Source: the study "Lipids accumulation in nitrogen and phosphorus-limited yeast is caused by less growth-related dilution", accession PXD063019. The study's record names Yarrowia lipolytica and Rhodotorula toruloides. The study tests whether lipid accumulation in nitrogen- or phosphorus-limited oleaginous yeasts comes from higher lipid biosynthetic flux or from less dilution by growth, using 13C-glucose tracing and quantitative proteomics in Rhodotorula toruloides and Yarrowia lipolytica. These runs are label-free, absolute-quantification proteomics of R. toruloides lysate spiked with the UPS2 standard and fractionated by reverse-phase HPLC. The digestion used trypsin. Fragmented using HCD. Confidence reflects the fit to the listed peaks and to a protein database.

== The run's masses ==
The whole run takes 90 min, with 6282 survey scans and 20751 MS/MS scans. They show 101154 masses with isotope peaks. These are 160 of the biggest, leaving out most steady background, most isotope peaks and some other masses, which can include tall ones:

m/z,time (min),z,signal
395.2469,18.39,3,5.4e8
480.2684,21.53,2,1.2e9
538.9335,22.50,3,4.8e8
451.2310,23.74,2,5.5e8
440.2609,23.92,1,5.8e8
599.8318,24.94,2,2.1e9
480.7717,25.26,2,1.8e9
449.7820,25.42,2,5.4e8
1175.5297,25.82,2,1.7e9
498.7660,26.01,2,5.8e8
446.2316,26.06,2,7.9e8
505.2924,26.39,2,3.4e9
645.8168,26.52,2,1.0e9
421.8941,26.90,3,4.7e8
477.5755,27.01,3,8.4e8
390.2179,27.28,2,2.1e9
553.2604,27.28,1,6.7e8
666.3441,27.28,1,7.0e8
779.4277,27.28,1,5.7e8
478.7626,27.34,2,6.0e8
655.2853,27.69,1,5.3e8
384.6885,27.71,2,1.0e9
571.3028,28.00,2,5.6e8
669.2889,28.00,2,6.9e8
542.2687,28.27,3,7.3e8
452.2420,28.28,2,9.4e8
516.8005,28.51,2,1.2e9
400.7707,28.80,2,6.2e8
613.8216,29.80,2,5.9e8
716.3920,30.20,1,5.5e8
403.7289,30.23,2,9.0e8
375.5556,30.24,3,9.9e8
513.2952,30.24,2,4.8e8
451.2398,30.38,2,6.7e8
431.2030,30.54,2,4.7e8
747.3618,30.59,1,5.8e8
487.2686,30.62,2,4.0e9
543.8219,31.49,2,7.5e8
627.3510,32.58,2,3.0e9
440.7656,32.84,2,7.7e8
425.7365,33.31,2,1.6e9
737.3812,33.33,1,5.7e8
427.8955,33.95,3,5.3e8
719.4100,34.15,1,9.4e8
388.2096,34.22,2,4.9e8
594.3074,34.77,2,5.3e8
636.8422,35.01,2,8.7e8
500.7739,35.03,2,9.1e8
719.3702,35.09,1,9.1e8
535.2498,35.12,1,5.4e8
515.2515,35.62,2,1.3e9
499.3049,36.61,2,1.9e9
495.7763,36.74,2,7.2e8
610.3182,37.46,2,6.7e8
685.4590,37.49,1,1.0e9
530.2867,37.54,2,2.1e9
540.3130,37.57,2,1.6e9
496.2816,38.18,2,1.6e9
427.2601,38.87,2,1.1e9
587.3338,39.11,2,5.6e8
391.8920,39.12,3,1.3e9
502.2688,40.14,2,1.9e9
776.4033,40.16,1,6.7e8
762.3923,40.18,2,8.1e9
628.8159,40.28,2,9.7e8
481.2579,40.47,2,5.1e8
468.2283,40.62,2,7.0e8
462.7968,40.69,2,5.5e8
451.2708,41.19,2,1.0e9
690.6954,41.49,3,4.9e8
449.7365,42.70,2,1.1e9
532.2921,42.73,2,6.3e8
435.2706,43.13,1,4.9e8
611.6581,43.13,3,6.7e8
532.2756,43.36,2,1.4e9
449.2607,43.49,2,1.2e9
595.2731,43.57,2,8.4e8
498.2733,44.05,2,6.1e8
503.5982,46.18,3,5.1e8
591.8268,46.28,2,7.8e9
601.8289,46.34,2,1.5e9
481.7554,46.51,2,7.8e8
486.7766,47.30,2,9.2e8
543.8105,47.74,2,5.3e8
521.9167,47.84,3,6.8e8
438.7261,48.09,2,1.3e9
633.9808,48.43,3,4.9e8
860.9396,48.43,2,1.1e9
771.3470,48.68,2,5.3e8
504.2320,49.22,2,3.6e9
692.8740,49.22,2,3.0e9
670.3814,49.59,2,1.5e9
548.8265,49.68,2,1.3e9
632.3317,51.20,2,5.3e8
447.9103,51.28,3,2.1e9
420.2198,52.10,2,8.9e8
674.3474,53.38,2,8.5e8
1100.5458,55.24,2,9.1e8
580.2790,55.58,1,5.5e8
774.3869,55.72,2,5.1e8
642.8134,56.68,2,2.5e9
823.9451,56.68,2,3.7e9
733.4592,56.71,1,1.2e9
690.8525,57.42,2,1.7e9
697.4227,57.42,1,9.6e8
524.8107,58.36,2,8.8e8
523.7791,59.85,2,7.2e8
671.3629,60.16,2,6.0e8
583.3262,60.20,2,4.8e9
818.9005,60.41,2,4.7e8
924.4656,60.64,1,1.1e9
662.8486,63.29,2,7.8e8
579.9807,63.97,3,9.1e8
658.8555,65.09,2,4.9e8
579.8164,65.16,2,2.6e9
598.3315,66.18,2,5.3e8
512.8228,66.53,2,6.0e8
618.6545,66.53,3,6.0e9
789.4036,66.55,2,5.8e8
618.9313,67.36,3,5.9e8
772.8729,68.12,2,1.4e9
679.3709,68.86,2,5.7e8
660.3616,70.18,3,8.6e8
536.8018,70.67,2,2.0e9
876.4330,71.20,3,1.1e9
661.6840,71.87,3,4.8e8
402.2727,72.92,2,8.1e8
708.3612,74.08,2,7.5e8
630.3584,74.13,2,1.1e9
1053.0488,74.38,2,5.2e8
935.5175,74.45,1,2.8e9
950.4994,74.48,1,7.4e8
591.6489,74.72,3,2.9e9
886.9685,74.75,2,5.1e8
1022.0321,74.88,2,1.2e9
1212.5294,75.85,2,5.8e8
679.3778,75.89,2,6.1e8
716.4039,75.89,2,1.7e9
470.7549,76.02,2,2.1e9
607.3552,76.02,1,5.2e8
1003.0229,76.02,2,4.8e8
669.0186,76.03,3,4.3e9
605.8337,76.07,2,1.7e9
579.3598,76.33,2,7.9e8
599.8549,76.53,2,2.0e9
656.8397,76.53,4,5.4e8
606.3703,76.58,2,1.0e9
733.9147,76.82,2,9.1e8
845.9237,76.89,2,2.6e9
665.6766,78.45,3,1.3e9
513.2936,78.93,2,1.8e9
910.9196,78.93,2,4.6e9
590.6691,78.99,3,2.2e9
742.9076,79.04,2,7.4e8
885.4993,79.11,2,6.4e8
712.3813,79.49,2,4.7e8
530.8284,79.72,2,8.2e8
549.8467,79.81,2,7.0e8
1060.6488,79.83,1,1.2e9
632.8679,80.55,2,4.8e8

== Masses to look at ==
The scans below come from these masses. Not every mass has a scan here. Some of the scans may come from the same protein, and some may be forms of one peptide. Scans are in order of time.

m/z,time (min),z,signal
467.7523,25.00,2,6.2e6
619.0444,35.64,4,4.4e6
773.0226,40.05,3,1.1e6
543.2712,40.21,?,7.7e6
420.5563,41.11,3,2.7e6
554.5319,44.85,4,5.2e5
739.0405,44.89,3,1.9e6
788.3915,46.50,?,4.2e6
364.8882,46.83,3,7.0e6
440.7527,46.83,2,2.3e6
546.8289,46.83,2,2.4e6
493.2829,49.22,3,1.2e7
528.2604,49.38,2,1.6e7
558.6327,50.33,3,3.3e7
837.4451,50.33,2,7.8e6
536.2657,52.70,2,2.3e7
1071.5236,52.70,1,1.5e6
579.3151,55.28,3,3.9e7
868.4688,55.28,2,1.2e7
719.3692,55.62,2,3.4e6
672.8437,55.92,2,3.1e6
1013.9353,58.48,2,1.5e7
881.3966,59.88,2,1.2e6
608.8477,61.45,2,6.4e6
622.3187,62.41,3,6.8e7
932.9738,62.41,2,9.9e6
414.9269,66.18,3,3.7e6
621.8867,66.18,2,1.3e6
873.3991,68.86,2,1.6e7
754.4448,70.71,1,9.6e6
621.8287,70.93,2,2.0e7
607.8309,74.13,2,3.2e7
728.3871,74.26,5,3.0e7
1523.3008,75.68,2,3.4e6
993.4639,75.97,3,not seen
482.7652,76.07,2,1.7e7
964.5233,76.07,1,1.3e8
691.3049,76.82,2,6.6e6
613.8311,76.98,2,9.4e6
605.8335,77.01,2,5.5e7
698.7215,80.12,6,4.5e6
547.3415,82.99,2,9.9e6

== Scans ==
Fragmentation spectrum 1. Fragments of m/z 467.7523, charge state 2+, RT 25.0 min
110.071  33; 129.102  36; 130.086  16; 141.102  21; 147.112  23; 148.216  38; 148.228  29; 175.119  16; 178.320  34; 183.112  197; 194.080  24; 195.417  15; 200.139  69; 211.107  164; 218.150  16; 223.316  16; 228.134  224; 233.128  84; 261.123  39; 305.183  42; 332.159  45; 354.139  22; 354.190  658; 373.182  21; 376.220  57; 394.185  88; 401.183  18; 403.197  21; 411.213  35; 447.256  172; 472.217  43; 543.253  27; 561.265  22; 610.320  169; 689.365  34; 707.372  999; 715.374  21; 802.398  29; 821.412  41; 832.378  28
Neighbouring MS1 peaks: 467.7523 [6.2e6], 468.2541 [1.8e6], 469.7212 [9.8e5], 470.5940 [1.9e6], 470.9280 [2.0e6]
Match: LNPYAASAK
Confidence: 0.99
Also possible: none close
Source protein: RHTO0S09e01420g1_1 (RHTO0S_09e01420g, A0A061B336)
Explained peaks:
  129.102 y1-H2O
  130.086 y1-NH3
  147.112 y1
  200.139 a2
  211.107 b2-NH3
  218.150 y2
  228.134 b2
  233.128 internal PY-CO
  261.123 internal PY
  305.183 y3
  332.159 internal PYA
  354.190 y7^2
  376.220 y4
  403.197 internal PYAA
  411.213 y8^2
  447.256 y5
  561.265 internal PYAASA
  610.320 y6
  689.365 y7-H2O
  707.372 y7
  821.412 y8

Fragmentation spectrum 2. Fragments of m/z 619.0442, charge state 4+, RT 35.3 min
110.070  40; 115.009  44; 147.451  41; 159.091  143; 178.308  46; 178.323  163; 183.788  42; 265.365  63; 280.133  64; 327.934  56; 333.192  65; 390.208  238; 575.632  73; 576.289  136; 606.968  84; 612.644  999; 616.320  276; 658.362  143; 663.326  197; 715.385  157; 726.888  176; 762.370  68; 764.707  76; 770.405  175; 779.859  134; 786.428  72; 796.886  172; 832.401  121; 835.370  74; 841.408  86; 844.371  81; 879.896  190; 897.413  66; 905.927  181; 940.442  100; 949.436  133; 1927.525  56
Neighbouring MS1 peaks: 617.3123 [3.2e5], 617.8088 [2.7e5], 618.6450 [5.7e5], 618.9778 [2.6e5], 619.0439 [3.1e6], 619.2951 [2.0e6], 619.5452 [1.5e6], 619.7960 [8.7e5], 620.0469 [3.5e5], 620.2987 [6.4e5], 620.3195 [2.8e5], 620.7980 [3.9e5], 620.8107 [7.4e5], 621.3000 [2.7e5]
Match: RQPYAVAENAGHQTSAESWGTGR
Confidence: 0.90
Also possible: none close
Source protein: RHTO0S09e01420g1_1 (RHTO0S_09e01420g, A0A061B336)
Explained peaks:
  110.070 Imm-H
  159.091 Imm-W
  280.133 y5-NH3^2
  333.192 y3
  390.208 y4
  576.289 y5
  616.320 b5
  663.326 y6
  715.385 b6
  762.370 b14^2
  779.859 y15^2
  786.428 b7
  796.886 b15-H2O^2
  832.401 b16-H2O^2
  835.370 y16-H2O^2
  841.408 b16^2
  844.371 y16^2
  879.896 y17^2
  897.413 b17-NH3^2
  905.927 b17^2
  940.442 b18-H2O^2
  949.436 b18^2

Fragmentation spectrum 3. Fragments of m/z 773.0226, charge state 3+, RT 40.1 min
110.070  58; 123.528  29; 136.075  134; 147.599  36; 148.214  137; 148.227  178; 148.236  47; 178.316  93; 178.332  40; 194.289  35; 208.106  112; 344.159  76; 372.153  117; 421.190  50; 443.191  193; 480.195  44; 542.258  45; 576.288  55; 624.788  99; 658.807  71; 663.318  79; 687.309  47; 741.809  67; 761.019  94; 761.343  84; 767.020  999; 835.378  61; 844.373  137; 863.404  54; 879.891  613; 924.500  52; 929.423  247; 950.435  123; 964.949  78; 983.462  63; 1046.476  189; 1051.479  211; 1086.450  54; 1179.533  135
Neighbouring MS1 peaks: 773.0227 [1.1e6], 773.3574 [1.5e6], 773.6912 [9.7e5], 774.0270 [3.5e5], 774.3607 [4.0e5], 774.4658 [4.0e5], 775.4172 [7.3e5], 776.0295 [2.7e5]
Against scan 2, this peptide measures about 156.10 Da lighter. Shared peaks include that scan's y5, y6, y16^2 and y17^2.
Match: QPYAVAENAGHQTSAESWGTGR
Confidence: 0.99
Also possible: none close
Source protein: RHTO0S09e01420g1_1 (RHTO0S_09e01420g, A0A061B336)
Explained peaks:
  110.070 Imm-H
  136.075 Imm-Y
  208.106 b2-H2O
  372.153 b3-NH3
  443.191 b4-NH3
  542.258 b5-NH3
  576.288 y5
  624.788 b12-H2O^2
  658.807 y12^2
  663.318 y6
  687.309 y13^2
  767.020 p-H2O^3
  835.378 y16-H2O^2
  844.373 y16^2
  863.404 y8
  879.891 y17^2
  929.423 y18^2
  950.435 y9
  964.949 y19^2
  983.462 b10-H2O
  1046.476 y20^2
  1051.479 y10
  1179.533 y11

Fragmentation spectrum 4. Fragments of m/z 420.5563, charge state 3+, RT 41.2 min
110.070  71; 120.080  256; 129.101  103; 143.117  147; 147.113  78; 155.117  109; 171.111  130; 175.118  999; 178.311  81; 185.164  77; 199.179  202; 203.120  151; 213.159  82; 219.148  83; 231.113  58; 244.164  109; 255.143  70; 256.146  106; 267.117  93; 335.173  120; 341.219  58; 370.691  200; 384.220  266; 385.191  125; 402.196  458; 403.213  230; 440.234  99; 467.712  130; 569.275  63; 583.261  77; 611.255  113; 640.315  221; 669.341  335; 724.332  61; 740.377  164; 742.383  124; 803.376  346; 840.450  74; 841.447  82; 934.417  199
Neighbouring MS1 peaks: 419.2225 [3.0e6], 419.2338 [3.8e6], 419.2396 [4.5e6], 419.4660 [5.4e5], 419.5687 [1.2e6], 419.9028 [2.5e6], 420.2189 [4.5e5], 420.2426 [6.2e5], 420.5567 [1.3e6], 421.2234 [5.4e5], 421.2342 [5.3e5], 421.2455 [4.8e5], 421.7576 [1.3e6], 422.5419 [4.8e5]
Match: LLVMYAEHQR
Confidence: 0.99
Also possible: none close
Source protein: Mediator of RNA polymerase II transcription subunit 4 (MED4, A0A2T0A945)
Explained peaks:
  110.070 Imm-H
  175.118 y1
  185.164 internal LV-CO
  199.179 a2
  203.120 internal VM-CO
  213.159 internal LV
  231.113 internal VM
  402.196 y6^2
  440.234 y3
  467.712 y7^2
  569.275 y4
  640.315 y5
  803.376 y6
  934.417 y7

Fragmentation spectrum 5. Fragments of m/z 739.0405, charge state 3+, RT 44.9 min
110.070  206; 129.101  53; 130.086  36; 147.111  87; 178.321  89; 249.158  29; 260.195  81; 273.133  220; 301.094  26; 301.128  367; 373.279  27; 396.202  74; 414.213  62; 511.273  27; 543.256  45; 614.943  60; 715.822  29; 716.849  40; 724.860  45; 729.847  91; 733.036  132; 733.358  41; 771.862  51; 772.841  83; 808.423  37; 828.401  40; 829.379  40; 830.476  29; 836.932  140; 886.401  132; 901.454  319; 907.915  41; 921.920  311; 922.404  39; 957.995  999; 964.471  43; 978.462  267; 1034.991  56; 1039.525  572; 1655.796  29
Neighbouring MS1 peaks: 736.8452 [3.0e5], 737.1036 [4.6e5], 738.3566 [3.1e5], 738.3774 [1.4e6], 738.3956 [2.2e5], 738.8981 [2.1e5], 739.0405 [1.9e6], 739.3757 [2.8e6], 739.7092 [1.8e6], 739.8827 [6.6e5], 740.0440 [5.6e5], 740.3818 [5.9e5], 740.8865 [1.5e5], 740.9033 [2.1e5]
Match: HYIEGGSTGNREENINALIK
Confidence: 0.99
Also possible: none close
Source protein: Large ribosomal subunit protein uL30 (RPL7, Q6C603, Yarrowia lipolytica)
Explained peaks:
  110.070 Imm-H
  129.101 y1-H2O
  130.086 y1-NH3
  147.111 y1
  260.195 y2
  273.133 a2
  301.128 b2
  373.279 y3
  396.202 b3-H2O
  414.213 b3
  543.256 b4
  715.822 b13^2
  733.036 p-H2O^3
  733.358 p-NH3^3
  772.841 b14^2
  808.423 y15^2
  829.379 b15^2
  836.932 y16^2
  886.401 b16^2
  901.454 y17^2
  921.920 b17^2
  957.995 y18^2
  978.462 b18^2
  1039.525 y19^2

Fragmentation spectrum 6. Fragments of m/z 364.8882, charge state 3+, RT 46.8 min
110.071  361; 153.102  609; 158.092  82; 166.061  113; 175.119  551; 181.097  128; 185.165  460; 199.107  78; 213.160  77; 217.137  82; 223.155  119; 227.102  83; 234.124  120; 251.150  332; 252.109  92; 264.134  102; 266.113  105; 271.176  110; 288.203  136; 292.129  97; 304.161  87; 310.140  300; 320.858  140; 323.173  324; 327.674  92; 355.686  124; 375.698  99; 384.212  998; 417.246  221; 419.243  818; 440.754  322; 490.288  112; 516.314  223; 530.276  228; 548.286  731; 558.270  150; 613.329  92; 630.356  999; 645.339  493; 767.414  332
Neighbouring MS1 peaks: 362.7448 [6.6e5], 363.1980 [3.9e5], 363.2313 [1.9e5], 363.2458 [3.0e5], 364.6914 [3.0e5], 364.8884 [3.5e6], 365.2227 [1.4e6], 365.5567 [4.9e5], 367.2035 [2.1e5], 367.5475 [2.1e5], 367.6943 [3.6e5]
Match: LVLHNVLER
Confidence: 0.99
Also possible: none close
Source protein: AP-2 complex subunit alpha (FGENESH: predicted gene_8.380, A0A0K3CG15)
Explained peaks:
  110.071 Imm-H
  158.092 y1-NH3
  175.119 y1
  185.165 a2
  213.160 b2
  223.155 internal LH-CO
  251.150 internal LH
  252.109 internal HN
  304.161 y2
  375.698 y6-NH3^2
  384.212 y6^2
  417.246 y3
  440.754 y7^2
  490.288 y8^2
  516.314 y4
  613.329 y5-NH3
  630.356 y5
  767.414 y6

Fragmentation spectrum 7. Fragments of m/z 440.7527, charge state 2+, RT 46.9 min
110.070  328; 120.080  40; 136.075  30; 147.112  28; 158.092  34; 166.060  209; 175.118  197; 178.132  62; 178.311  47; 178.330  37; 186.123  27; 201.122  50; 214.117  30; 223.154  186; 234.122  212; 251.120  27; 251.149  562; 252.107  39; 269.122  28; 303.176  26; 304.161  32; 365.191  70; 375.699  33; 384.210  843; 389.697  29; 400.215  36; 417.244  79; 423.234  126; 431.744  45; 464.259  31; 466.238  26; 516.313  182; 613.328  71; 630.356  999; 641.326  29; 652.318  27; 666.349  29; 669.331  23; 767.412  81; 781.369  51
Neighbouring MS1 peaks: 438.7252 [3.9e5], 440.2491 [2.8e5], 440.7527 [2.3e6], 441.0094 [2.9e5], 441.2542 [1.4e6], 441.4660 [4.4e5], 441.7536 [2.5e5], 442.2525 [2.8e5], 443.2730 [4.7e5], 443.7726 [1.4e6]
Relative to scan 6, the neutral mass is about 212.15 Da lighter. The two peak together, so the shorter may have broken off the longer in the ion source. The peaks in common include that scan's y1, y2, y3, y4, y5, y6 and y6^2.
Match: LHNVLER
Confidence: 0.99
Also possible: none close
Source protein: AP-2 complex subunit alpha (FGENESH: predicted gene_8.380, A0A0K3CG15)
Explained peaks:
  110.070 Imm-H
  158.092 y1-NH3
  175.118 y1
  186.123 internal NV-CO
  214.117 internal NV
  223.154 a2
  251.149 b2
  252.107 internal HN
  304.161 y2
  365.191 b3
  375.699 y6-NH3^2
  384.210 y6^2
  400.215 y3-NH3
  417.244 y3
  431.744 p-H2O^2
  464.259 b4
  516.313 y4
  613.328 y5-NH3
  630.356 y5
  767.412 y6

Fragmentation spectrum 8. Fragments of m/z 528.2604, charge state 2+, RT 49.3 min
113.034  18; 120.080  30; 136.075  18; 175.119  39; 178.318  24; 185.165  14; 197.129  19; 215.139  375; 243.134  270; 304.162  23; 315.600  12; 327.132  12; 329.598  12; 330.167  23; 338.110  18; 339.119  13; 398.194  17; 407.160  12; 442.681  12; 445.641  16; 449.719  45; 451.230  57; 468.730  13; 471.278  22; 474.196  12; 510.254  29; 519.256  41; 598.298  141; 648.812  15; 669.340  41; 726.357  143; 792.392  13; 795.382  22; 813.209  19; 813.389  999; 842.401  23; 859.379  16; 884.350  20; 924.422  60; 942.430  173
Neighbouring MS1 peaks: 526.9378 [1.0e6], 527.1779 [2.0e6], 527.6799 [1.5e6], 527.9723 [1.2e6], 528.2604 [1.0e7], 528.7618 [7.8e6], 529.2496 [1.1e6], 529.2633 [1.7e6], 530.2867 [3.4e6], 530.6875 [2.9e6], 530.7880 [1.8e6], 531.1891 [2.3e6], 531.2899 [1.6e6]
Match: LESGAFFER
Confidence: 0.99
Also possible: none close
Source protein: AP-2 complex subunit alpha (FGENESH: predicted gene_8.380, A0A0K3CG15)
Explained peaks:
  120.080 Imm-F
  175.119 y1
  215.139 a2
  243.134 b2
  304.162 y2
  330.167 b3
  398.194 y7-H2O^2
  451.230 y3
  519.256 p-H2O^2
  598.298 y4
  669.340 y5
  726.357 y6
  795.382 y7-H2O
  813.389 y7
  924.422 y8-H2O
  942.430 y8

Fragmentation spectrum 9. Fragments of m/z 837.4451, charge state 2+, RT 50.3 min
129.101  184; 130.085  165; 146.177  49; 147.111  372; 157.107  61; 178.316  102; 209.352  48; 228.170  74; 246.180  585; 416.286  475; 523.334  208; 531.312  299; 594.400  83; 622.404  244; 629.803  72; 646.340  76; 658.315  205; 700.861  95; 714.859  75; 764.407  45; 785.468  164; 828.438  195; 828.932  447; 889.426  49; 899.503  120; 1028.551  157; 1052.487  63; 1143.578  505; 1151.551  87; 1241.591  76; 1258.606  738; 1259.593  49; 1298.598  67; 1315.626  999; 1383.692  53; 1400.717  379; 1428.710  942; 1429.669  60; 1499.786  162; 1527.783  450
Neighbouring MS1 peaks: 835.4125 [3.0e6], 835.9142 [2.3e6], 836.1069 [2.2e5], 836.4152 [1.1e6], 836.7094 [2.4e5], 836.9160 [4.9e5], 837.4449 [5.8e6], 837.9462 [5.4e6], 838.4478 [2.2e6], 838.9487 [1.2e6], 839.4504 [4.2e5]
Match: RGPLVVYNEDN[+0.9840]GIVK
Confidence: 0.99
Also possible: none close
Source protein: RHTO0S09e01420g1_1 (RHTO0S_09e01420g, A0A061B336)
Explained peaks:
  129.101 y1-H2O
  130.085 y1-NH3
  147.111 y1
  228.170 y2-H2O
  246.180 y2
  416.286 y4
  523.334 b5
  531.312 y5
  622.404 b6
  629.803 b11^2
  646.340 y6
  658.315 b12^2
  714.859 b13^2
  785.468 b7
  828.438 p-H2O^2
  828.932 p-NH3^2
  889.426 y8
  899.503 b8
  1028.551 b9
  1052.487 y9
  1143.578 b10
  1151.551 y10
  1258.606 b11
  1298.598 b12-NH3
  1315.626 b12
  1400.717 a13
  1428.710 b13
  1499.786 y14-H2O
  1527.783 b14

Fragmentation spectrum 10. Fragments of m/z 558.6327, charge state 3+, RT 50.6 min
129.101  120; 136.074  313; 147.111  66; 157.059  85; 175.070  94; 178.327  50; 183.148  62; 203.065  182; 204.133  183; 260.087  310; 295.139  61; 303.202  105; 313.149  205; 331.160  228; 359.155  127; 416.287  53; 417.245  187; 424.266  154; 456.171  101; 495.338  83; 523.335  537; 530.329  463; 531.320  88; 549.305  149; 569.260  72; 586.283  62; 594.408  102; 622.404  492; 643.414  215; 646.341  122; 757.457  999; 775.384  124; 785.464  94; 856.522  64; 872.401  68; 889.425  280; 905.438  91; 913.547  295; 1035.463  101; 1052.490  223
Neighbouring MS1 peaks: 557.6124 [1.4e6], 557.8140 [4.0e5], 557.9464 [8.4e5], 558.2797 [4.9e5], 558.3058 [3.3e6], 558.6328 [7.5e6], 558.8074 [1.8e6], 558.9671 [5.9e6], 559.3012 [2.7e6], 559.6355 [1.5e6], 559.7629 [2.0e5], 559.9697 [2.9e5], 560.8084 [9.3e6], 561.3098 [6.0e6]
Same neutral mass as scan 9, in a different charge state and at about the same time. The peaks in common include that scan's b5, b6, b7, y1, y4, y6, y8 and y9.
Match: RGPLVVYNEDN[+0.9840]GIVK
Confidence: 0.95
Also possible: none close
Source protein: RHTO0S09e01420g1_1 (RHTO0S_09e01420g, A0A061B336)
Explained peaks:
  129.101 y1-H2O
  136.074 Imm-Y
  147.111 y1
  416.287 y4
  424.266 b4
  495.338 a5
  523.335 b5
  594.408 a6
  622.404 b6
  646.341 y6
  775.384 y7
  785.464 b7
  872.401 y8-NH3
  889.425 y8
  1035.463 y9-NH3
  1052.490 y9

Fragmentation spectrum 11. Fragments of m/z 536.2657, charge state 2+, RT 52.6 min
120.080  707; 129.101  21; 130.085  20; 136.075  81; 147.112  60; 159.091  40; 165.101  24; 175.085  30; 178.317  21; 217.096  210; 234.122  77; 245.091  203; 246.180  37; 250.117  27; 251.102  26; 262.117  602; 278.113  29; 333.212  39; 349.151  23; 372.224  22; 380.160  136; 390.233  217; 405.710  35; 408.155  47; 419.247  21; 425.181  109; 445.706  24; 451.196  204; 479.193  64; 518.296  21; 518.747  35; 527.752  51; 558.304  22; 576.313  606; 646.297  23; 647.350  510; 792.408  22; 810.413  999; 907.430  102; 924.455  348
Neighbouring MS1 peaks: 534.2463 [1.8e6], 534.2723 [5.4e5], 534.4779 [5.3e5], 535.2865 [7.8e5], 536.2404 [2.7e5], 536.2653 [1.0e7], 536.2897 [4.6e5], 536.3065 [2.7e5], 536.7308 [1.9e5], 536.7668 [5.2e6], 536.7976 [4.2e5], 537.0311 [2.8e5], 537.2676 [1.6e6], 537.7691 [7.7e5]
Match: FNYAWGSVK
Confidence: 0.99
Also possible: none close
Source protein: Mitochondrial fission 1 protein (AAT19DRAFT_12590, A0A2T0AGP8)
Explained peaks:
  120.080 Imm-F
  129.101 y1-H2O
  130.085 y1-NH3
  136.075 Imm-Y
  147.112 y1
  159.091 Imm-W
  234.122 a2
  245.091 b2-NH3
  246.180 y2
  250.117 internal NY-CO
  262.117 b2
  278.113 internal NY
  333.212 y3
  349.151 internal NYA
  372.224 y4-H2O
  390.233 y4
  405.710 y7^2
  408.155 b3-NH3
  425.181 b3
  479.193 b4-NH3
  527.752 p-NH3^2
  558.304 y5-H2O
  576.313 y5
  647.350 y6
  792.408 y7-H2O
  810.413 y7
  907.430 y8-NH3
  924.455 y8

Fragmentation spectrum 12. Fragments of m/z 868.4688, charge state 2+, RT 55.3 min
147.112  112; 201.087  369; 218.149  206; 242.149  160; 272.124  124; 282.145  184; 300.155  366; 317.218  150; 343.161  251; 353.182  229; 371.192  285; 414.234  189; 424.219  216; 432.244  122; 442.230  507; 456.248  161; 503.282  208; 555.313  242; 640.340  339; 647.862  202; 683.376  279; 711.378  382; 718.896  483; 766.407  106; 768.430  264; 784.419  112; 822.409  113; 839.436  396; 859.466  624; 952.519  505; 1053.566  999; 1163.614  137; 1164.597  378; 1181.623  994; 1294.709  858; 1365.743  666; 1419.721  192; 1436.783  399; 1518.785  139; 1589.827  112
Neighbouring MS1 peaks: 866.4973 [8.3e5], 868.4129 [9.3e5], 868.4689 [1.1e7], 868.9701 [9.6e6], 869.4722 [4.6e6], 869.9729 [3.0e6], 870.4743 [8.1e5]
Match: EAVAALQTLQAHADVAK
Confidence: 0.99
Also possible: none close
Source protein: RHTO0S09e01420g1_1 (RHTO0S_09e01420g, A0A061B336)
Explained peaks:
  147.112 y1
  201.087 b2
  218.149 y2
  242.149 internal LQ
  282.145 b3-H2O
  300.155 b3
  317.218 y3
  353.182 b4-H2O
  371.192 b4
  414.234 y4-H2O
  424.219 b5-H2O
  432.244 y4
  442.230 b5
  503.282 y5
  555.313 b6
  640.340 y6
  647.862 y12^2
  683.376 b7
  711.378 y7
  718.896 y14^2
  766.407 b8-H2O
  768.430 y15^2
  784.419 b8
  822.409 y8-NH3
  839.436 y8
  859.466 p-H2O^2
  952.519 y9
  1053.566 y10
  1163.614 y11-H2O
  1164.597 y11-NH3
  1181.623 y11
  1294.709 y12
  1365.743 y13
  1419.721 b14
  1436.783 y14
  1518.785 b15
  1589.827 b16

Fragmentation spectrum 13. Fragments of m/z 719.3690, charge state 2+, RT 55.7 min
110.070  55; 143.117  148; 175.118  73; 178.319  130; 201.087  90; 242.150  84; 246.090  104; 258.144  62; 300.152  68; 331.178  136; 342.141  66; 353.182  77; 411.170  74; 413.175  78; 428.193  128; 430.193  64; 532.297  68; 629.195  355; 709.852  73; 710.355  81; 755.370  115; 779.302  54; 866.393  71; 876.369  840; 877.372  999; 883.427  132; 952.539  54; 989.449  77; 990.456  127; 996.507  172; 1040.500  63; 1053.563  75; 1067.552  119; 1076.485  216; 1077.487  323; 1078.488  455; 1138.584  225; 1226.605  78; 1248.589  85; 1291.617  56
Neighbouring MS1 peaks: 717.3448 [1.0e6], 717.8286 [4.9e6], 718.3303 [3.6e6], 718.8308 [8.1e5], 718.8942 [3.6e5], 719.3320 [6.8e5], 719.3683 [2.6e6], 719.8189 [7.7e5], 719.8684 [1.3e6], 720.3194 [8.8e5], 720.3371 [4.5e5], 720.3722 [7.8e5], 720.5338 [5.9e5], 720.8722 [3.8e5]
Relative to scan 12, this peptide measures about 298.20 Da lighter. Recurring here: scan 12's b2 and b3. Shifted by that mass: scan 12's y6 to 342.141 (y3 here), y7 to 413.175 (y4 here), y10 to 755.370 (y7 here), y11 to 883.427 (y8 here), y12 to 996.507 (y9 here).
Match: EAVAALQTLQAHAD
Confidence: 0.99
Also possible: none close
Source protein: RHTO0S09e01420g1_1 (RHTO0S_09e01420g, A0A061B336)
Explained peaks:
  110.070 Imm-H
  201.087 b2
  242.150 internal AVA
  300.152 b3
  342.141 y3
  353.182 b4-H2O
  413.175 y4
  710.355 p-H2O^2
  755.370 y7
  866.393 y8-NH3
  883.427 y8
  996.507 y9
  1067.552 y10
  1138.584 y11

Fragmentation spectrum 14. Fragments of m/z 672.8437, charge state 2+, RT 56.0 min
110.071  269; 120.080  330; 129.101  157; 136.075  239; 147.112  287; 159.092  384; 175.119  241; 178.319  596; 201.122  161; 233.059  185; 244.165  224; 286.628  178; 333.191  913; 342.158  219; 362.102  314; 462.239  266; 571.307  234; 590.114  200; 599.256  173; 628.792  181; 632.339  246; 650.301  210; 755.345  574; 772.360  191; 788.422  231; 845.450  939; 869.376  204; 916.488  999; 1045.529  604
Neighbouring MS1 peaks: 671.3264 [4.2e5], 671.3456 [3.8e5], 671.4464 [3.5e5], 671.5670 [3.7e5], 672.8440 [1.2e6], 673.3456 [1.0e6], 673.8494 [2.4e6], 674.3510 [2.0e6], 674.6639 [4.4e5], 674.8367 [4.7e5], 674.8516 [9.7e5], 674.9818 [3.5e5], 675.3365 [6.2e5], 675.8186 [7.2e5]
Match: EGLEAGGVAVSMPK
Confidence: 0.99
Also possible: none close
Source protein: Autophagy-related protein 4 (AAT19DRAFT_13496, A0A2T0AEQ9)
Explained peaks:
  129.101 y1-H2O
  147.112 y1
  244.165 y2
  462.239 y4
  632.339 y6
  788.422 y8
  845.450 y9
  916.488 y10
  1045.529 y11

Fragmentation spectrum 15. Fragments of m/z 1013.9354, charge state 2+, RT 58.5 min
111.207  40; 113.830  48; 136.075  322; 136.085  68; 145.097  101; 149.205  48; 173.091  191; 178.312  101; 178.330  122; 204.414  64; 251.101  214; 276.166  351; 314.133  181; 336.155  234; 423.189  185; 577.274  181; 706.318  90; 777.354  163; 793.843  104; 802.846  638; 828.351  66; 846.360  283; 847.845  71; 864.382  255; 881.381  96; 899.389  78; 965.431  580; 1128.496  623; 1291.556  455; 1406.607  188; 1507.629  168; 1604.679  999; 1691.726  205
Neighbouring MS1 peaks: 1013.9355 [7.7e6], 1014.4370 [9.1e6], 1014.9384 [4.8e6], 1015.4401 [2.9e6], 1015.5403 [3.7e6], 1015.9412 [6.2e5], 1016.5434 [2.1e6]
Match: TAYSPTDYYTSAEWDTR
Confidence: 0.99
Also possible: none close
Source protein: Glutathione synthetase (AAT19DRAFT_9929, A0A2T0A1D6)
Explained peaks:
  136.075 Imm-Y
  145.097 a2
  173.091 b2
  251.101 internal YS
  276.166 y2
  314.133 internal PTD
  336.155 b3
  423.189 b4
  577.274 y4
  706.318 y5
  777.354 y6
  793.843 y13-H2O^2
  802.846 y13^2
  846.360 y14^2
  864.382 y7
  881.381 b8-H2O
  899.389 b8
  965.431 y8
  1128.496 y9
  1291.556 y10
  1406.607 y11
  1507.629 y12
  1604.679 y13
  1691.726 y14

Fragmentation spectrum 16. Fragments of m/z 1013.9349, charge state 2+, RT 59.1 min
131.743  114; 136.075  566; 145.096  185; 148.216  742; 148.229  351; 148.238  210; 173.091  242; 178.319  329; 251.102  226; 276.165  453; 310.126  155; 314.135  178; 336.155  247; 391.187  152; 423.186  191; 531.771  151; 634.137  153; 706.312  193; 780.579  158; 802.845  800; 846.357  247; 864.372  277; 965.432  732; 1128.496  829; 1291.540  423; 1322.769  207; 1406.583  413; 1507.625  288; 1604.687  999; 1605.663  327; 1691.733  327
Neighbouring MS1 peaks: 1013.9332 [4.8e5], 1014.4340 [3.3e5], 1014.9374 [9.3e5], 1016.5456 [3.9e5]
Same precursor as scan 15. Recurring here: scan 15's y9, y10, y11, y12, y13, y13^2, y14 and y14^2.
Match: TAYSPTDYYTSAEWDTR
Confidence: 0.99
Also possible: none close
Source protein: Glutathione synthetase (AAT19DRAFT_9929, A0A2T0A1D6)
Explained peaks:
  136.075 Imm-Y
  145.096 a2
  173.091 b2
  251.102 internal YS
  276.165 y2
  314.135 internal PTD
  336.155 b3
  391.187 y3
  423.186 b4
  706.312 y5
  802.845 y13^2
  846.357 y14^2
  864.372 y7
  965.432 y8
  1128.496 y9
  1291.540 y10
  1406.583 y11
  1507.625 y12
  1604.687 y13
  1691.733 y14

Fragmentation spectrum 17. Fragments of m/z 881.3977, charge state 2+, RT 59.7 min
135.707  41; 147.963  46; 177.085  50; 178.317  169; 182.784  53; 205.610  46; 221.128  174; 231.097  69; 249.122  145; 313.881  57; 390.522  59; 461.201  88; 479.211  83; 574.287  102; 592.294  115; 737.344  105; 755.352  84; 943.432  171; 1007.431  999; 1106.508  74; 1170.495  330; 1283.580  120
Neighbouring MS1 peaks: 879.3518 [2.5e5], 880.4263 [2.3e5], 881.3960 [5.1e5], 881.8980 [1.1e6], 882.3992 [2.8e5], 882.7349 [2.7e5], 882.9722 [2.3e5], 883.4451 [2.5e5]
Match: TFTELYPM[+15.9949]DDSELGK
Confidence: 0.90
Also possible: none close
Source protein: Glutathione synthetase (AAT19DRAFT_9929, A0A2T0A1D6)
Explained peaks:
  221.128 a2
  231.097 internal TE
  249.122 b2
  461.201 b4-H2O
  479.211 b4
  574.287 b5-H2O
  592.294 b5
  737.344 b6-H2O
  755.352 b6
  943.432 y9-CH4SO
  1007.431 y9
  1170.495 y10
  1283.580 y11

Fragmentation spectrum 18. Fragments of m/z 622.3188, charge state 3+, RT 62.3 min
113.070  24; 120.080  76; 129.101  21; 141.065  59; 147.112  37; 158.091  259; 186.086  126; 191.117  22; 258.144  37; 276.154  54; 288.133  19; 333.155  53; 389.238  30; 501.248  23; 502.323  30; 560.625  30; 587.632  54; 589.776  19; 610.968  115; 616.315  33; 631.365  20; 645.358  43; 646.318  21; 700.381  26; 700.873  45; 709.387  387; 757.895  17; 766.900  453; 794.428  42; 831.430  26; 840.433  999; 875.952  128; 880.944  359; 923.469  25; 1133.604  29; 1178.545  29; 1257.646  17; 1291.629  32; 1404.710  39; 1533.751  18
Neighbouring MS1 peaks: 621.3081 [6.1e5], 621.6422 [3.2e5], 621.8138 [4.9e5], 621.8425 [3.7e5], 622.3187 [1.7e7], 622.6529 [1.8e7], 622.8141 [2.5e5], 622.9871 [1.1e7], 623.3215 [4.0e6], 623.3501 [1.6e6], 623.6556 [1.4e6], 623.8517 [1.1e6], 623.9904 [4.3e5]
Match: NAFDQRPLEYELIEK
Confidence: 0.99
Also possible: none close
Source protein: Glutathione synthetase (AAT19DRAFT_9929, A0A2T0A1D6)
Explained peaks:
  120.080 Imm-F
  129.101 y1-H2O
  147.112 y1
  158.091 a2
  186.086 b2
  258.144 y2-H2O
  276.154 y2
  333.155 b3
  389.238 y3
  502.323 y4
  560.625 y13^3
  616.315 p-H2O^3
  631.365 y5
  645.358 y10^2
  700.381 y11-H2O^2
  700.873 y11-NH3^2
  709.387 y11^2
  757.895 y12-H2O^2
  766.900 y12^2
  794.428 y6
  831.430 y13-H2O^2
  840.433 y13^2
  875.952 y14^2
  923.469 y7
  1133.604 y9

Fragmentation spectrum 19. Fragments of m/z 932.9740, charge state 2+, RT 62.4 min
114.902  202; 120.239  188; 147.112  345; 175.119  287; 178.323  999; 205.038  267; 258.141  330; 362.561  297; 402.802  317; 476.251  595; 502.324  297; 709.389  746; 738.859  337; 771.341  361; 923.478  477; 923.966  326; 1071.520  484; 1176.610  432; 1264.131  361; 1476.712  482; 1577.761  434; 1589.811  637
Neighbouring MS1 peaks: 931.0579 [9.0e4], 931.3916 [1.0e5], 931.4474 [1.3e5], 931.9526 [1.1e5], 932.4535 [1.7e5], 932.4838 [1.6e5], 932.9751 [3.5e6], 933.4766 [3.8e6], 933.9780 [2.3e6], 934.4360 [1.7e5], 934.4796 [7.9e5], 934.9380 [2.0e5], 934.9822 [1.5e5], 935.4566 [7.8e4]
The same neutral mass as scan 18, at another charge and at about the same time. Shared peaks include scan 18's y1, y4, y7 and y11^2.
Match: NAFDQRPLEYELIEK
Confidence: 0.99
Also possible: none close
Source protein: Glutathione synthetase (AAT19DRAFT_9929, A0A2T0A1D6)
Explained peaks:
  147.112 y1
  258.141 y2-H2O
  502.324 y4
  709.389 y11^2
  738.859 b12^2
  923.478 y7
  923.966 p-H2O^2
  1071.520 b9
  1476.712 b12
  1589.811 b13

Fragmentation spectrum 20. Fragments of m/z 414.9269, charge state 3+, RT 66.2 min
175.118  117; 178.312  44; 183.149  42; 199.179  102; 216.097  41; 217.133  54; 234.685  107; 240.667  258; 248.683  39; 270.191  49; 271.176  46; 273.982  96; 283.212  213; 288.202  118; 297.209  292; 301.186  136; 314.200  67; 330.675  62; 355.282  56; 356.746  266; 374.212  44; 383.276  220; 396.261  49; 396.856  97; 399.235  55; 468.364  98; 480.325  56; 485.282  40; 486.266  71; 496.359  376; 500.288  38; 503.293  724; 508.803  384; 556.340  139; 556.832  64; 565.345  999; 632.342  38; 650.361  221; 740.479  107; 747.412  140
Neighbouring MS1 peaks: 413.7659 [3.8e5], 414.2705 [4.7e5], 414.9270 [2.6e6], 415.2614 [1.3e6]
Match: LLRIPFSQLR
Confidence: 0.99
Also possible: none close
Source protein: Glutathione synthetase (AAT19DRAFT_9929, A0A2T0A1D6)
Explained peaks:
  175.118 y1
  199.179 a2
  216.097 internal SQ
  248.683 b4^2
  270.191 y2-H2O
  271.176 y2-NH3
  288.202 y2
  297.209 b5^2
  355.282 a3
  374.212 y6^2
  383.276 b3
  399.235 y3-NH3
  468.364 a4
  480.325 internal LRIP
  485.282 y4-H2O
  486.266 y4-NH3
  496.359 b4
  500.288 y8-NH3^2
  503.293 y4
  508.803 y8^2
  556.340 y9-H2O^2
  556.832 y9-NH3^2
  565.345 y9^2
  650.361 y5
  740.479 b6
  747.412 y6

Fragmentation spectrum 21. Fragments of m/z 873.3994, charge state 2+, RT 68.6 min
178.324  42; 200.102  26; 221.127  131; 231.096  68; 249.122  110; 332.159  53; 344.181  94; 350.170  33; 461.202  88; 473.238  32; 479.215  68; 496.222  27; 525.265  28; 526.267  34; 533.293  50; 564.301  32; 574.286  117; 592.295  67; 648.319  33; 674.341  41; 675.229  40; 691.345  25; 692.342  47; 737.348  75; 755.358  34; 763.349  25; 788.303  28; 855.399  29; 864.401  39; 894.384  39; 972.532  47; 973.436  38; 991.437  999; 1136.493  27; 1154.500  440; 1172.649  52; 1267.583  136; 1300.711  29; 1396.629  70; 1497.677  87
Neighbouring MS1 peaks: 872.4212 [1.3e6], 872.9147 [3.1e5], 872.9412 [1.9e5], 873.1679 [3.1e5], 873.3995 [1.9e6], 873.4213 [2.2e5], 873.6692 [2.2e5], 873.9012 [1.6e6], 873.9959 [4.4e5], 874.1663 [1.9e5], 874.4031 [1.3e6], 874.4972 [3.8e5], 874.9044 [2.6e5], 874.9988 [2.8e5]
Compared with scan 17, the neutral mass is about 16.00 Da lighter. Recurring here: scan 17's b2, b4, b5 and b6. Moved by the same mass: that scan's y9 to 991.437, y10 to 1154.500, y11 to 1267.583.
Match: TFTELYPMDDSELGK
Confidence: 0.99
Also possible: none close
Source protein: Glutathione synthetase (AAT19DRAFT_9929, A0A2T0A1D6)
Explained peaks:
  221.127 a2
  231.096 internal TE
  249.122 b2
  332.159 b3-H2O
  344.181 internal TEL
  350.170 b3
  461.202 b4-H2O
  479.215 b4
  496.222 y9^2
  533.293 y5
  564.301 a5
  574.286 b5-H2O
  592.295 b5
  648.319 y6
  675.229 internal PMDDSE
  737.348 b6-H2O
  755.358 b6
  763.349 y7
  864.401 p-H2O^2
  894.384 y8
  991.437 y9
  1136.493 y10-H2O
  1154.500 y10
  1267.583 y11
  1396.629 y12
  1497.677 y13

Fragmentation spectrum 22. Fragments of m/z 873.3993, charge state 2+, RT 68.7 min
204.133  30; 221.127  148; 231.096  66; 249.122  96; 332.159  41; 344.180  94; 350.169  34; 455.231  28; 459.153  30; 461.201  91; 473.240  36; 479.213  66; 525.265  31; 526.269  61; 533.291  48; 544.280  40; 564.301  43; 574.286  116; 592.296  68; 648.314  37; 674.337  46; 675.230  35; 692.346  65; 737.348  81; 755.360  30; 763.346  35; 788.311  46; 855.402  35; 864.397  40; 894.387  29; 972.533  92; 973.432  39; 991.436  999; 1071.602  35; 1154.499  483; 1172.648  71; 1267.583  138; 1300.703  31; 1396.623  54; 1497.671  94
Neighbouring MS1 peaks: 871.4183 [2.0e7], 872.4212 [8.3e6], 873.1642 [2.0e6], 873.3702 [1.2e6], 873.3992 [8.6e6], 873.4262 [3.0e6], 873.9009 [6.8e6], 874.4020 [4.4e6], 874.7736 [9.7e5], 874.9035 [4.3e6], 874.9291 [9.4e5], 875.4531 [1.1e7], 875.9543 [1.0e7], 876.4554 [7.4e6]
Same precursor as scan 21 and at about the same time. The peaks in common include that scan's y6, y7, y8, y9, y10, y11, y12 and y13.
Match: TFTELYPMDDSELGK
Confidence: 0.99
Also possible: none close
Source protein: Glutathione synthetase (AAT19DRAFT_9929, A0A2T0A1D6)
Explained peaks:
  204.133 y2
  221.127 a2
  231.096 internal TE
  249.122 b2
  332.159 b3-H2O
  344.180 internal TEL
  350.169 b3
  459.153 internal PMDD
  461.201 b4-H2O
  479.213 b4
  533.291 y5
  564.301 a5
  574.286 b5-H2O
  592.296 b5
  648.314 y6
  675.230 internal PMDDSE
  737.348 b6-H2O
  755.360 b6
  763.346 y7
  864.397 p-H2O^2
  894.387 y8
  973.432 y9-H2O
  991.436 y9
  1154.499 y10
  1267.583 y11
  1396.623 y12
  1497.671 y13

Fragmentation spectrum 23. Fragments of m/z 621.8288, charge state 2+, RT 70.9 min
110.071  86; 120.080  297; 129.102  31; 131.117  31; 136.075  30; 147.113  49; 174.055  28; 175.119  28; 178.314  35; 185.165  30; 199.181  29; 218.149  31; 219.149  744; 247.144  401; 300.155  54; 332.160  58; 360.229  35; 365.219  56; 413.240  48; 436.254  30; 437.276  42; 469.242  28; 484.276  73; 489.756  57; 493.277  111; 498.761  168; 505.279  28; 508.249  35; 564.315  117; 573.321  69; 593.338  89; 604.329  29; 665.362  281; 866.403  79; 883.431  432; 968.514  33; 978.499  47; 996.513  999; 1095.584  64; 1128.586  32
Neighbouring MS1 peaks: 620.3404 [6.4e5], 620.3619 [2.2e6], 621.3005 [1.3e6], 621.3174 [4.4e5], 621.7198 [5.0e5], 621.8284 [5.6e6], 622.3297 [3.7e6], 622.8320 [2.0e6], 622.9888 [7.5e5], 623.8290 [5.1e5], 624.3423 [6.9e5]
Match: FVIW[+31.9898]TAGAFAK
Confidence: 0.90
Also possible: none close
Source protein: RHTO0S09e01420g1_1 (RHTO0S_09e01420g, A0A061B336)
Explained peaks:
  120.080 Imm-F
  129.102 y1-H2O
  147.113 y1
  218.149 y2
  219.149 a2
  247.144 b2
  332.160 internal IW[+31.9898]
  360.229 b3
  365.219 y3
  436.254 y4
  489.756 y9-H2O^2
  493.277 y5
  498.761 y9^2
  564.315 y6
  665.362 y7
  866.403 y8-NH3
  883.431 y8
  978.499 y9-H2O
  996.513 y9
  1095.584 y10

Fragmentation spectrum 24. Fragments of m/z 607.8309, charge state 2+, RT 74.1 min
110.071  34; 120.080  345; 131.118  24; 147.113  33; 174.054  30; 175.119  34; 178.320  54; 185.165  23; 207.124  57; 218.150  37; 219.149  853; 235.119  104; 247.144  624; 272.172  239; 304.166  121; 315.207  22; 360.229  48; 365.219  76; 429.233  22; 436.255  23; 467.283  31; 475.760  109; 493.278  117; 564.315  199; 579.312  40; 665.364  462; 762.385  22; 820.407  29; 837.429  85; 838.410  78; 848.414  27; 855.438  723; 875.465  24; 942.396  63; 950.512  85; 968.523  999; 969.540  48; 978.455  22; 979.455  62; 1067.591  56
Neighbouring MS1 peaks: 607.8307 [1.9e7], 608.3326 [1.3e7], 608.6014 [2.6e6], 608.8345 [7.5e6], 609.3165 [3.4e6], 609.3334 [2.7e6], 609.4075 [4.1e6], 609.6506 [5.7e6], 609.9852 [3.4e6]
Compared with scan 23, this peptide measures about 28.00 Da lighter. Recurring here: that scan's b3, y1, y2, y3, y4, y5, y6 and y7. Shifted by that mass: that scan's y8 to 855.438, y9 to 968.523, y10 to 1067.591.
Match: FVIW[+3.9949]TAGAFAK
Confidence: 0.90
Also possible: none close
Source protein: RHTO0S09e01420g1_1 (RHTO0S_09e01420g, A0A061B336)
Explained peaks:
  120.080 Imm-F
  147.113 y1
  218.150 y2
  219.149 a2
  247.144 b2
  304.166 internal IW[+3.9949]
  360.229 b3
  365.219 y3
  436.255 y4
  475.760 y9-H2O^2
  493.278 y5
  564.315 y6
  665.364 y7
  837.429 y8-H2O
  838.410 y8-NH3
  855.438 y8
  950.512 y9-H2O
  968.523 y9
  1067.591 y10

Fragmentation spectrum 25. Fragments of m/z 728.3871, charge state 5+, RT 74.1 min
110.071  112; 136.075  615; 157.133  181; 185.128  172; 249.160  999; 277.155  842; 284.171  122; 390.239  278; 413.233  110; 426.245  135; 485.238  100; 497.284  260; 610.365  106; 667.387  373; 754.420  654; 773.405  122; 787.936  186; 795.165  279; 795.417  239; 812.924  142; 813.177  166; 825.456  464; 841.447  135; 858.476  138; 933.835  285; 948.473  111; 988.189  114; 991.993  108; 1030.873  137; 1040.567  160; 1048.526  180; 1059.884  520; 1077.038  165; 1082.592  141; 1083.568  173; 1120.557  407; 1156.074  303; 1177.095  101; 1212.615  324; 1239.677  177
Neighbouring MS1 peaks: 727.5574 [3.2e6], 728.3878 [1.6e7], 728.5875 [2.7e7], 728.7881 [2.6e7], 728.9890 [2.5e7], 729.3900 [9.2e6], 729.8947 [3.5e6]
Match: YLLASGAYPSHPSLTPSALHPNPALSGLASGLAAAHK
Confidence: 0.90
Also possible: none close
Source protein: Glutathione synthetase (AAT19DRAFT_9929, A0A2T0A1D6)
Explained peaks:
  110.071 Imm-H
  136.075 Imm-Y
  157.133 internal LA-CO
  185.128 internal LA
  249.160 a2
  277.155 b2
  284.171 y2
  390.239 b3
  413.233 y9^2
  426.245 y4
  497.284 y5
  610.365 y6
  667.387 y7
  754.420 y8
  787.936 y17^2
  825.456 y9
  933.835 y29^3
  988.189 y30^3
  1030.873 y32^3
  1040.567 y22^2
  1059.884 y33^3
  1082.592 y12
  1083.568 y34^3
  1239.677 y26^2

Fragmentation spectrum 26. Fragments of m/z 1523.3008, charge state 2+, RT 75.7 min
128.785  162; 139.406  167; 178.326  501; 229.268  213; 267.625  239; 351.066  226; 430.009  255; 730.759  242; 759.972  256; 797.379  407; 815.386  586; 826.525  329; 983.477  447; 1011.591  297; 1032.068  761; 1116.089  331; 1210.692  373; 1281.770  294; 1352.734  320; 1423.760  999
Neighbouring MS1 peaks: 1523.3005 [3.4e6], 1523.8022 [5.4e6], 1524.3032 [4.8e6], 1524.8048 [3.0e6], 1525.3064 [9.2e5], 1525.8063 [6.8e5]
Match: AQPTASSATPAPPTSSAVAAAAGAGGAGPALLSIR
Confidence: 0.60
Also possible: something unlisted [0.40]
Source protein: [RNA-polymerase]-subunit kinase (FGENESH: predicted gene_2.54, A0A0K3C5P9), if the peptide is right
Explained peaks:
  797.379 b9-H2O
  815.386 b9
  826.525 y8
  983.477 b11
  1011.591 y11
  1032.068 y24^2
  1116.089 y26^2
  1210.692 y14
  1423.760 y33^2

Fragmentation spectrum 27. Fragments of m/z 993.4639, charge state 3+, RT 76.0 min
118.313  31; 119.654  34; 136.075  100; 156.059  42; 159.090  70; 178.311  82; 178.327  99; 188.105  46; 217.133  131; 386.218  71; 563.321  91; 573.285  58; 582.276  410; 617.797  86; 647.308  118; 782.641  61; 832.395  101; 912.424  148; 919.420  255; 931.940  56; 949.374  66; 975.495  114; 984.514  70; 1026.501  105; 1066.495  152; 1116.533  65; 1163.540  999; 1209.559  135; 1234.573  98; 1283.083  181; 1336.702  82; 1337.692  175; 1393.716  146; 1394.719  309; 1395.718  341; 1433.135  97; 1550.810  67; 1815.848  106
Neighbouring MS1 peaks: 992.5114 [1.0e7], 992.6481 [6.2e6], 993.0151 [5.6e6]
Match: IGGWFSSMLHPSTSAGGAAPFSGQSEQQR
Confidence: 0.90
Also possible: none close
Source protein: Autophagy-related protein 4 (AAT19DRAFT_13496, A0A2T0AEQ9)
Explained peaks:
  159.090 Imm-W
  582.276 y10^2
  617.797 y11^2
  647.308 y5
  832.395 y7
  919.420 y8
  931.940 y19^2
  1066.495 y9
  1116.533 b10
  1163.540 y10
  1209.559 y24^2
  1234.573 y11
  1283.083 y25^2
  1433.135 y28^2
  1815.848 b19

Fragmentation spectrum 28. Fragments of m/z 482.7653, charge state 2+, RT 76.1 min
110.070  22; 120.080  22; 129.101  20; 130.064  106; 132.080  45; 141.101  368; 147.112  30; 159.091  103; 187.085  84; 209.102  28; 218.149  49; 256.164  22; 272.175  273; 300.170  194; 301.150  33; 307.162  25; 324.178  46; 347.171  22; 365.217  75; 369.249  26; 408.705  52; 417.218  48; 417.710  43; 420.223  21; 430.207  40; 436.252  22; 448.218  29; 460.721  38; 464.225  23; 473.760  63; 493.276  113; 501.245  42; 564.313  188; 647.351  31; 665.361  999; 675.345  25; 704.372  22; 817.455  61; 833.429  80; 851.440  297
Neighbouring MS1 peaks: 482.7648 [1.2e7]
Relative to scan 24, this peptide measures about 250.13 Da lighter. Shared peaks include that scan's y1, y2, y3, y4, y5, y6 and y7.
Match: IWTAGAFAK
Confidence: 0.99
Also possible: none close
Source protein: RHTO0S09e01420g1_1 (RHTO0S_09e01420g, A0A061B336)
Explained peaks:
  120.080 Imm-F
  129.101 y1-H2O
  147.112 y1
  159.091 Imm-W
  218.149 y2
  272.175 a2
  300.170 b2
  301.150 internal TAGA
  324.178 y7-H2O^2
  347.171 internal AGAF
  365.217 y3
  417.218 y8-H2O^2
  417.710 y8-NH3^2
  436.252 y4
  473.760 p-H2O^2
  493.276 y5
  564.313 y6
  647.351 y7-H2O
  665.361 y7
  833.429 y8-H2O
  851.440 y8

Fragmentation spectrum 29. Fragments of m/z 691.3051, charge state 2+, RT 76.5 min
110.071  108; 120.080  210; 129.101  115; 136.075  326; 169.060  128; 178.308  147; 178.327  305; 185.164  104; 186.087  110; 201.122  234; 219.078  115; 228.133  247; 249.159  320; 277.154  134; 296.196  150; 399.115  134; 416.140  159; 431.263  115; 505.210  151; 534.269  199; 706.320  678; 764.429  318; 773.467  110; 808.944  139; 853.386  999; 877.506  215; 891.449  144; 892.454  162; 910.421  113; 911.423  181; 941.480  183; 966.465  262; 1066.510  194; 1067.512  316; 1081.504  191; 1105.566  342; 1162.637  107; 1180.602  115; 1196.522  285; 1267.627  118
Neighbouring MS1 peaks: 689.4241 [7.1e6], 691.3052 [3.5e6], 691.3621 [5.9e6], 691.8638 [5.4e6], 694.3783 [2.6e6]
Match: ANDDLFGDLMDR
Confidence: 0.99
Also possible: none close
Source protein: [RNA-polymerase]-subunit kinase (FGENESH: predicted gene_2.54, A0A0K3C5P9)
Explained peaks:
  120.080 Imm-F
  169.060 b2-NH3
  186.087 b2
  399.115 b4-NH3
  416.140 b4
  534.269 y4
  706.320 y6
  853.386 y7
  966.465 y8
  1081.504 y9
  1196.522 y10
Further peaks fit a co-eluting peptide: LYC[+125.0477]IYVAVGQK (2+, m/z 691.36): b2 277.154, y4 431.263, b3 505.210, y7 764.429, y8 877.506, y9 1105.566

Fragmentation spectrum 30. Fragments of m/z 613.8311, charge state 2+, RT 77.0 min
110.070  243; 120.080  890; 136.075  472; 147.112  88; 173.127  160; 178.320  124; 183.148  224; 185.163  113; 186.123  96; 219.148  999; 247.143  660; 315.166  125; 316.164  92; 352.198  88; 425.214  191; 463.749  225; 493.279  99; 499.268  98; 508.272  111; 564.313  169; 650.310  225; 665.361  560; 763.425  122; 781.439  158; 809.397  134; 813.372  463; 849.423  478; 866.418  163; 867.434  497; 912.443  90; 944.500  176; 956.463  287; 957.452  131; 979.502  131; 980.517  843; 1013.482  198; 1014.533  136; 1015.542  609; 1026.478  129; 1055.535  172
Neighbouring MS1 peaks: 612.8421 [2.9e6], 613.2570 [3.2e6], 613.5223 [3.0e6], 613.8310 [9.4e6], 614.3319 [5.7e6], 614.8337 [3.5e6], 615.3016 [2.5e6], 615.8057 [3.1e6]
Compared with scan 24, the neutral mass is about 12.00 Da heavier. The peaks in common include scan 24's b2, y1, y5, y6 and y7. Shifted by that mass: that scan's y8 to 867.434, y9 to 980.517.
Match: FVIW[+15.9949]TAGAFAK
Confidence: 0.90
Also possible: none close
Source protein: RHTO0S09e01420g1_1 (RHTO0S_09e01420g, A0A061B336)
Explained peaks:
  120.080 Imm-F
  147.112 y1
  219.148 a2
  247.143 b2
  316.164 internal IW[+15.9949]
  425.214 y8-H2O^2
  493.279 y5
  564.313 y6
  665.361 y7
  849.423 y8-H2O
  867.434 y8
  980.517 y9

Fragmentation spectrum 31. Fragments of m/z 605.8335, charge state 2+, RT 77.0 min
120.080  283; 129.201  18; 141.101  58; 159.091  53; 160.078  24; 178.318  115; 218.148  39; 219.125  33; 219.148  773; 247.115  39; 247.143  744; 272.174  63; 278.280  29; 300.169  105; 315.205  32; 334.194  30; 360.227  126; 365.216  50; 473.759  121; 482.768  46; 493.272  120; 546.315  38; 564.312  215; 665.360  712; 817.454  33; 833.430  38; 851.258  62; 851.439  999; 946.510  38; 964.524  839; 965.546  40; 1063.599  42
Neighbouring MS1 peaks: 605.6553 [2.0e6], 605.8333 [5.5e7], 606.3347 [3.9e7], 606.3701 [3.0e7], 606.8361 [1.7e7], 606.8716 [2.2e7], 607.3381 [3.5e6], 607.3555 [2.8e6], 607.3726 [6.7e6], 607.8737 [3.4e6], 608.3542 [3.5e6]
Against scan 24, the neutral mass is about 3.99 Da lighter. Shared peaks include that scan's b2, b3, y2, y3, y5, y6 and y7. Shifted by that mass: that scan's y8 to 851.439, y9 to 964.524, y10 to 1063.599.
Match: FVIWTAGAFAK
Confidence: 0.99
Also possible: none close
Source protein: RHTO0S09e01420g1_1 (RHTO0S_09e01420g, A0A061B336)
Explained peaks:
  120.080 Imm-F
  159.091 Imm-W
  218.148 y2
  219.148 a2
  247.143 b2
  272.174 internal IW-CO
  300.169 internal IW
  360.227 b3
  365.216 y3
  473.759 y9-H2O^2
  482.768 y9^2
  493.272 y5
  546.315 b4
  564.312 y6
  665.360 y7
  833.430 y8-H2O
  851.439 y8
  946.510 y9-H2O
  964.524 y9
  1063.599 y10

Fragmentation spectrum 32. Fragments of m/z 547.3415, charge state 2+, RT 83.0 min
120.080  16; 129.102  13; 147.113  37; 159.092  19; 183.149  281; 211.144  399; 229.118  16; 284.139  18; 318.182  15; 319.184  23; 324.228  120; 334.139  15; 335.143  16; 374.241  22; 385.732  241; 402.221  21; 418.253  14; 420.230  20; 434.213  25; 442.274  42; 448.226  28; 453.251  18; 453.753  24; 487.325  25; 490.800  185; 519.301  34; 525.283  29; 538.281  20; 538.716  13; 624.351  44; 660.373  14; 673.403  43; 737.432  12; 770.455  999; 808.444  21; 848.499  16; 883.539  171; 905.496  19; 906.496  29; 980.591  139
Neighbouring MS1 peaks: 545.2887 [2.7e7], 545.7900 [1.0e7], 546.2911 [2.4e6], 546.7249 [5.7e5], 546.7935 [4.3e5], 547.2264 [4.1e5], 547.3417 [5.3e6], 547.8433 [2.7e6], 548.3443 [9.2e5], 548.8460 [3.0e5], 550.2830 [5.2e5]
Match: IPIPWLQVK
Confidence: 0.99
Also possible: none close
Source protein: AP-2 complex subunit alpha (FGENESH: predicted gene_8.380, A0A0K3CG15)
Explained peaks:
  129.102 y1-H2O
  147.113 y1
  159.092 Imm-W
  183.149 a2
  211.144 b2
  284.139 internal PW
  324.228 b3
  374.241 y3
  385.732 y6^2
  442.274 y7^2
  487.325 y4
  490.800 y8^2
  525.283 internal PWLQ
  624.351 internal PWLQV
  673.403 y5
  770.455 y6
  848.499 b7
  883.539 y7
  980.591 y8

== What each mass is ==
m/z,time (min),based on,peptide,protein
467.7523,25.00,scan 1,LNPYAASAK,RHTO0S09e01420g1_1 (A0A061B336)
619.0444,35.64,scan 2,RQPYAVAENAGHQTSAESWGTGR,RHTO0S09e01420g1_1 (A0A061B336)
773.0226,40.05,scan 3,QPYAVAENAGHQTSAESWGTGR,RHTO0S09e01420g1_1 (A0A061B336)
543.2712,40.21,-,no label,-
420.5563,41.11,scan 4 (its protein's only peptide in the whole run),LLVMYAEHQR,MED4 (rests on one peptide)
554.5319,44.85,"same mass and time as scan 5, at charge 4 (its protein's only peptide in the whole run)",HYIEGGSTGNREENINALIK,RPL7 (rests on one peptide)
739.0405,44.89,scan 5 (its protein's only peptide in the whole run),HYIEGGSTGNREENINALIK,RPL7 (rests on one peptide)
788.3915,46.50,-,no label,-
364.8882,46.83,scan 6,LVLHNVLER,AP-2 complex subunit alpha (A0A0K3CG15)
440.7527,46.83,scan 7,LHNVLER,AP-2 complex subunit alpha (A0A0K3CG15)
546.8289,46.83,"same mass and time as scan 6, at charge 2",LVLHNVLER,AP-2 complex subunit alpha (A0A0K3CG15)
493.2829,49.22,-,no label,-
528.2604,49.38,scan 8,LESGAFFER,AP-2 complex subunit alpha (A0A0K3CG15)
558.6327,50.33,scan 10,RGPLVVYNEDN[+0.9840]GIVK,RHTO0S09e01420g1_1 (A0A061B336)
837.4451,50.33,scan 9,RGPLVVYNEDN[+0.9840]GIVK,RHTO0S09e01420g1_1 (A0A061B336)
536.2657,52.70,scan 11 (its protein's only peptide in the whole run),FNYAWGSVK,Mitochondrial fission 1 protein (A0A2T0AGP8) (rests on one peptide)
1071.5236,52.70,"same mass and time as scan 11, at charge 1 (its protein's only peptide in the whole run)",FNYAWGSVK,Mitochondrial fission 1 protein (A0A2T0AGP8) (rests on one peptide)
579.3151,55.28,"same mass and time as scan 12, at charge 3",EAVAALQTLQAHADVAK,RHTO0S09e01420g1_1 (A0A061B336)
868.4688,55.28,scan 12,EAVAALQTLQAHADVAK,RHTO0S09e01420g1_1 (A0A061B336)
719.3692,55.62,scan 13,EAVAALQTLQAHAD,RHTO0S09e01420g1_1 (A0A061B336)
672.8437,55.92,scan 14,EGLEAGGVAVSMPK,Autophagy-related protein 4 (A0A2T0AEQ9)
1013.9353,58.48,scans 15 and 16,TAYSPTDYYTSAEWDTR,Glutathione synthetase (A0A2T0A1D6)
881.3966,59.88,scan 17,TFTELYPM[+15.9949]DDSELGK,Glutathione synthetase (A0A2T0A1D6)
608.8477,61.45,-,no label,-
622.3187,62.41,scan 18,NAFDQRPLEYELIEK,Glutathione synthetase (A0A2T0A1D6)
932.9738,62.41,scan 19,NAFDQRPLEYELIEK,Glutathione synthetase (A0A2T0A1D6)
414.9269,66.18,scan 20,LLRIPFSQLR,Glutathione synthetase (A0A2T0A1D6)
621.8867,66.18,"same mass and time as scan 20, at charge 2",LLRIPFSQLR,Glutathione synthetase (A0A2T0A1D6)
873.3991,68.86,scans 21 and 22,TFTELYPMDDSELGK,Glutathione synthetase (A0A2T0A1D6)
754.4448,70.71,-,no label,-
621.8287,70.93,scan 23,FVIW[+31.9898]TAGAFAK,RHTO0S09e01420g1_1 (A0A061B336)
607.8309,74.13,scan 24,FVIW[+3.9949]TAGAFAK,RHTO0S09e01420g1_1 (A0A061B336)
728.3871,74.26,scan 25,YLLASGAYPSHPSLTPSALHPNPALSGLASGLAAAHK,Glutathione synthetase (A0A2T0A1D6)
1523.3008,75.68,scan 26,AQPTASSATPAPPTSSAVAAAAGAGGAGPALLSIR (uncertain),"[RNA-polymerase]-subunit kinase (A0A0K3C5P9), if the peptide is right"
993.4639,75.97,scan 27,IGGWFSSMLHPSTSAGGAAPFSGQSEQQR,Autophagy-related protein 4 (A0A2T0AEQ9)
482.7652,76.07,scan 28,IWTAGAFAK,RHTO0S09e01420g1_1 (A0A061B336)
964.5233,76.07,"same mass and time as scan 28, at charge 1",IWTAGAFAK,RHTO0S09e01420g1_1 (A0A061B336)
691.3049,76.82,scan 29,ANDDLFGDLMDR,[RNA-polymerase]-subunit kinase (A0A0K3C5P9)
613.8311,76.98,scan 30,FVIW[+15.9949]TAGAFAK,RHTO0S09e01420g1_1 (A0A061B336)
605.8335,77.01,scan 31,FVIWTAGAFAK,RHTO0S09e01420g1_1 (A0A061B336)
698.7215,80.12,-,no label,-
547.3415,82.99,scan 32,IPIPWLQVK,AP-2 complex subunit alpha (A0A0K3CG15)

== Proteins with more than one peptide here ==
- Scans 1, 2, 3, 9, 10, 12, 13, 23, 24, 28, 30 and 31: 8 peptides of RHTO0S09e01420g1_1 (RHTO0S_09e01420g, A0A061B336). These scans cover residues 47-69, 164-180, 203-217, 247-257 and 328-336 of its 373 residues.
- Scans 6, 7, 8 and 32: 4 peptides of AP-2 complex subunit alpha (FGENESH: predicted gene_8.380, A0A0K3CG15). These scans cover residues 246-254, 272-280 and 862-870 of its 978 residues.
- Scans 14 and 27: 2 peptides of Autophagy-related protein 4 (AAT19DRAFT_13496, A0A2T0AEQ9). These scans cover residues 54-67 and 456-484 of its 1139 residues.
- Scans 15, 16, 17, 18, 19, 20, 21, 22 and 25: 5 peptides of Glutathione synthetase (AAT19DRAFT_9929, A0A2T0A1D6). These scans cover residues 167-203, 222-236, 241-250, 286-302 and 353-367 of its 527 residues.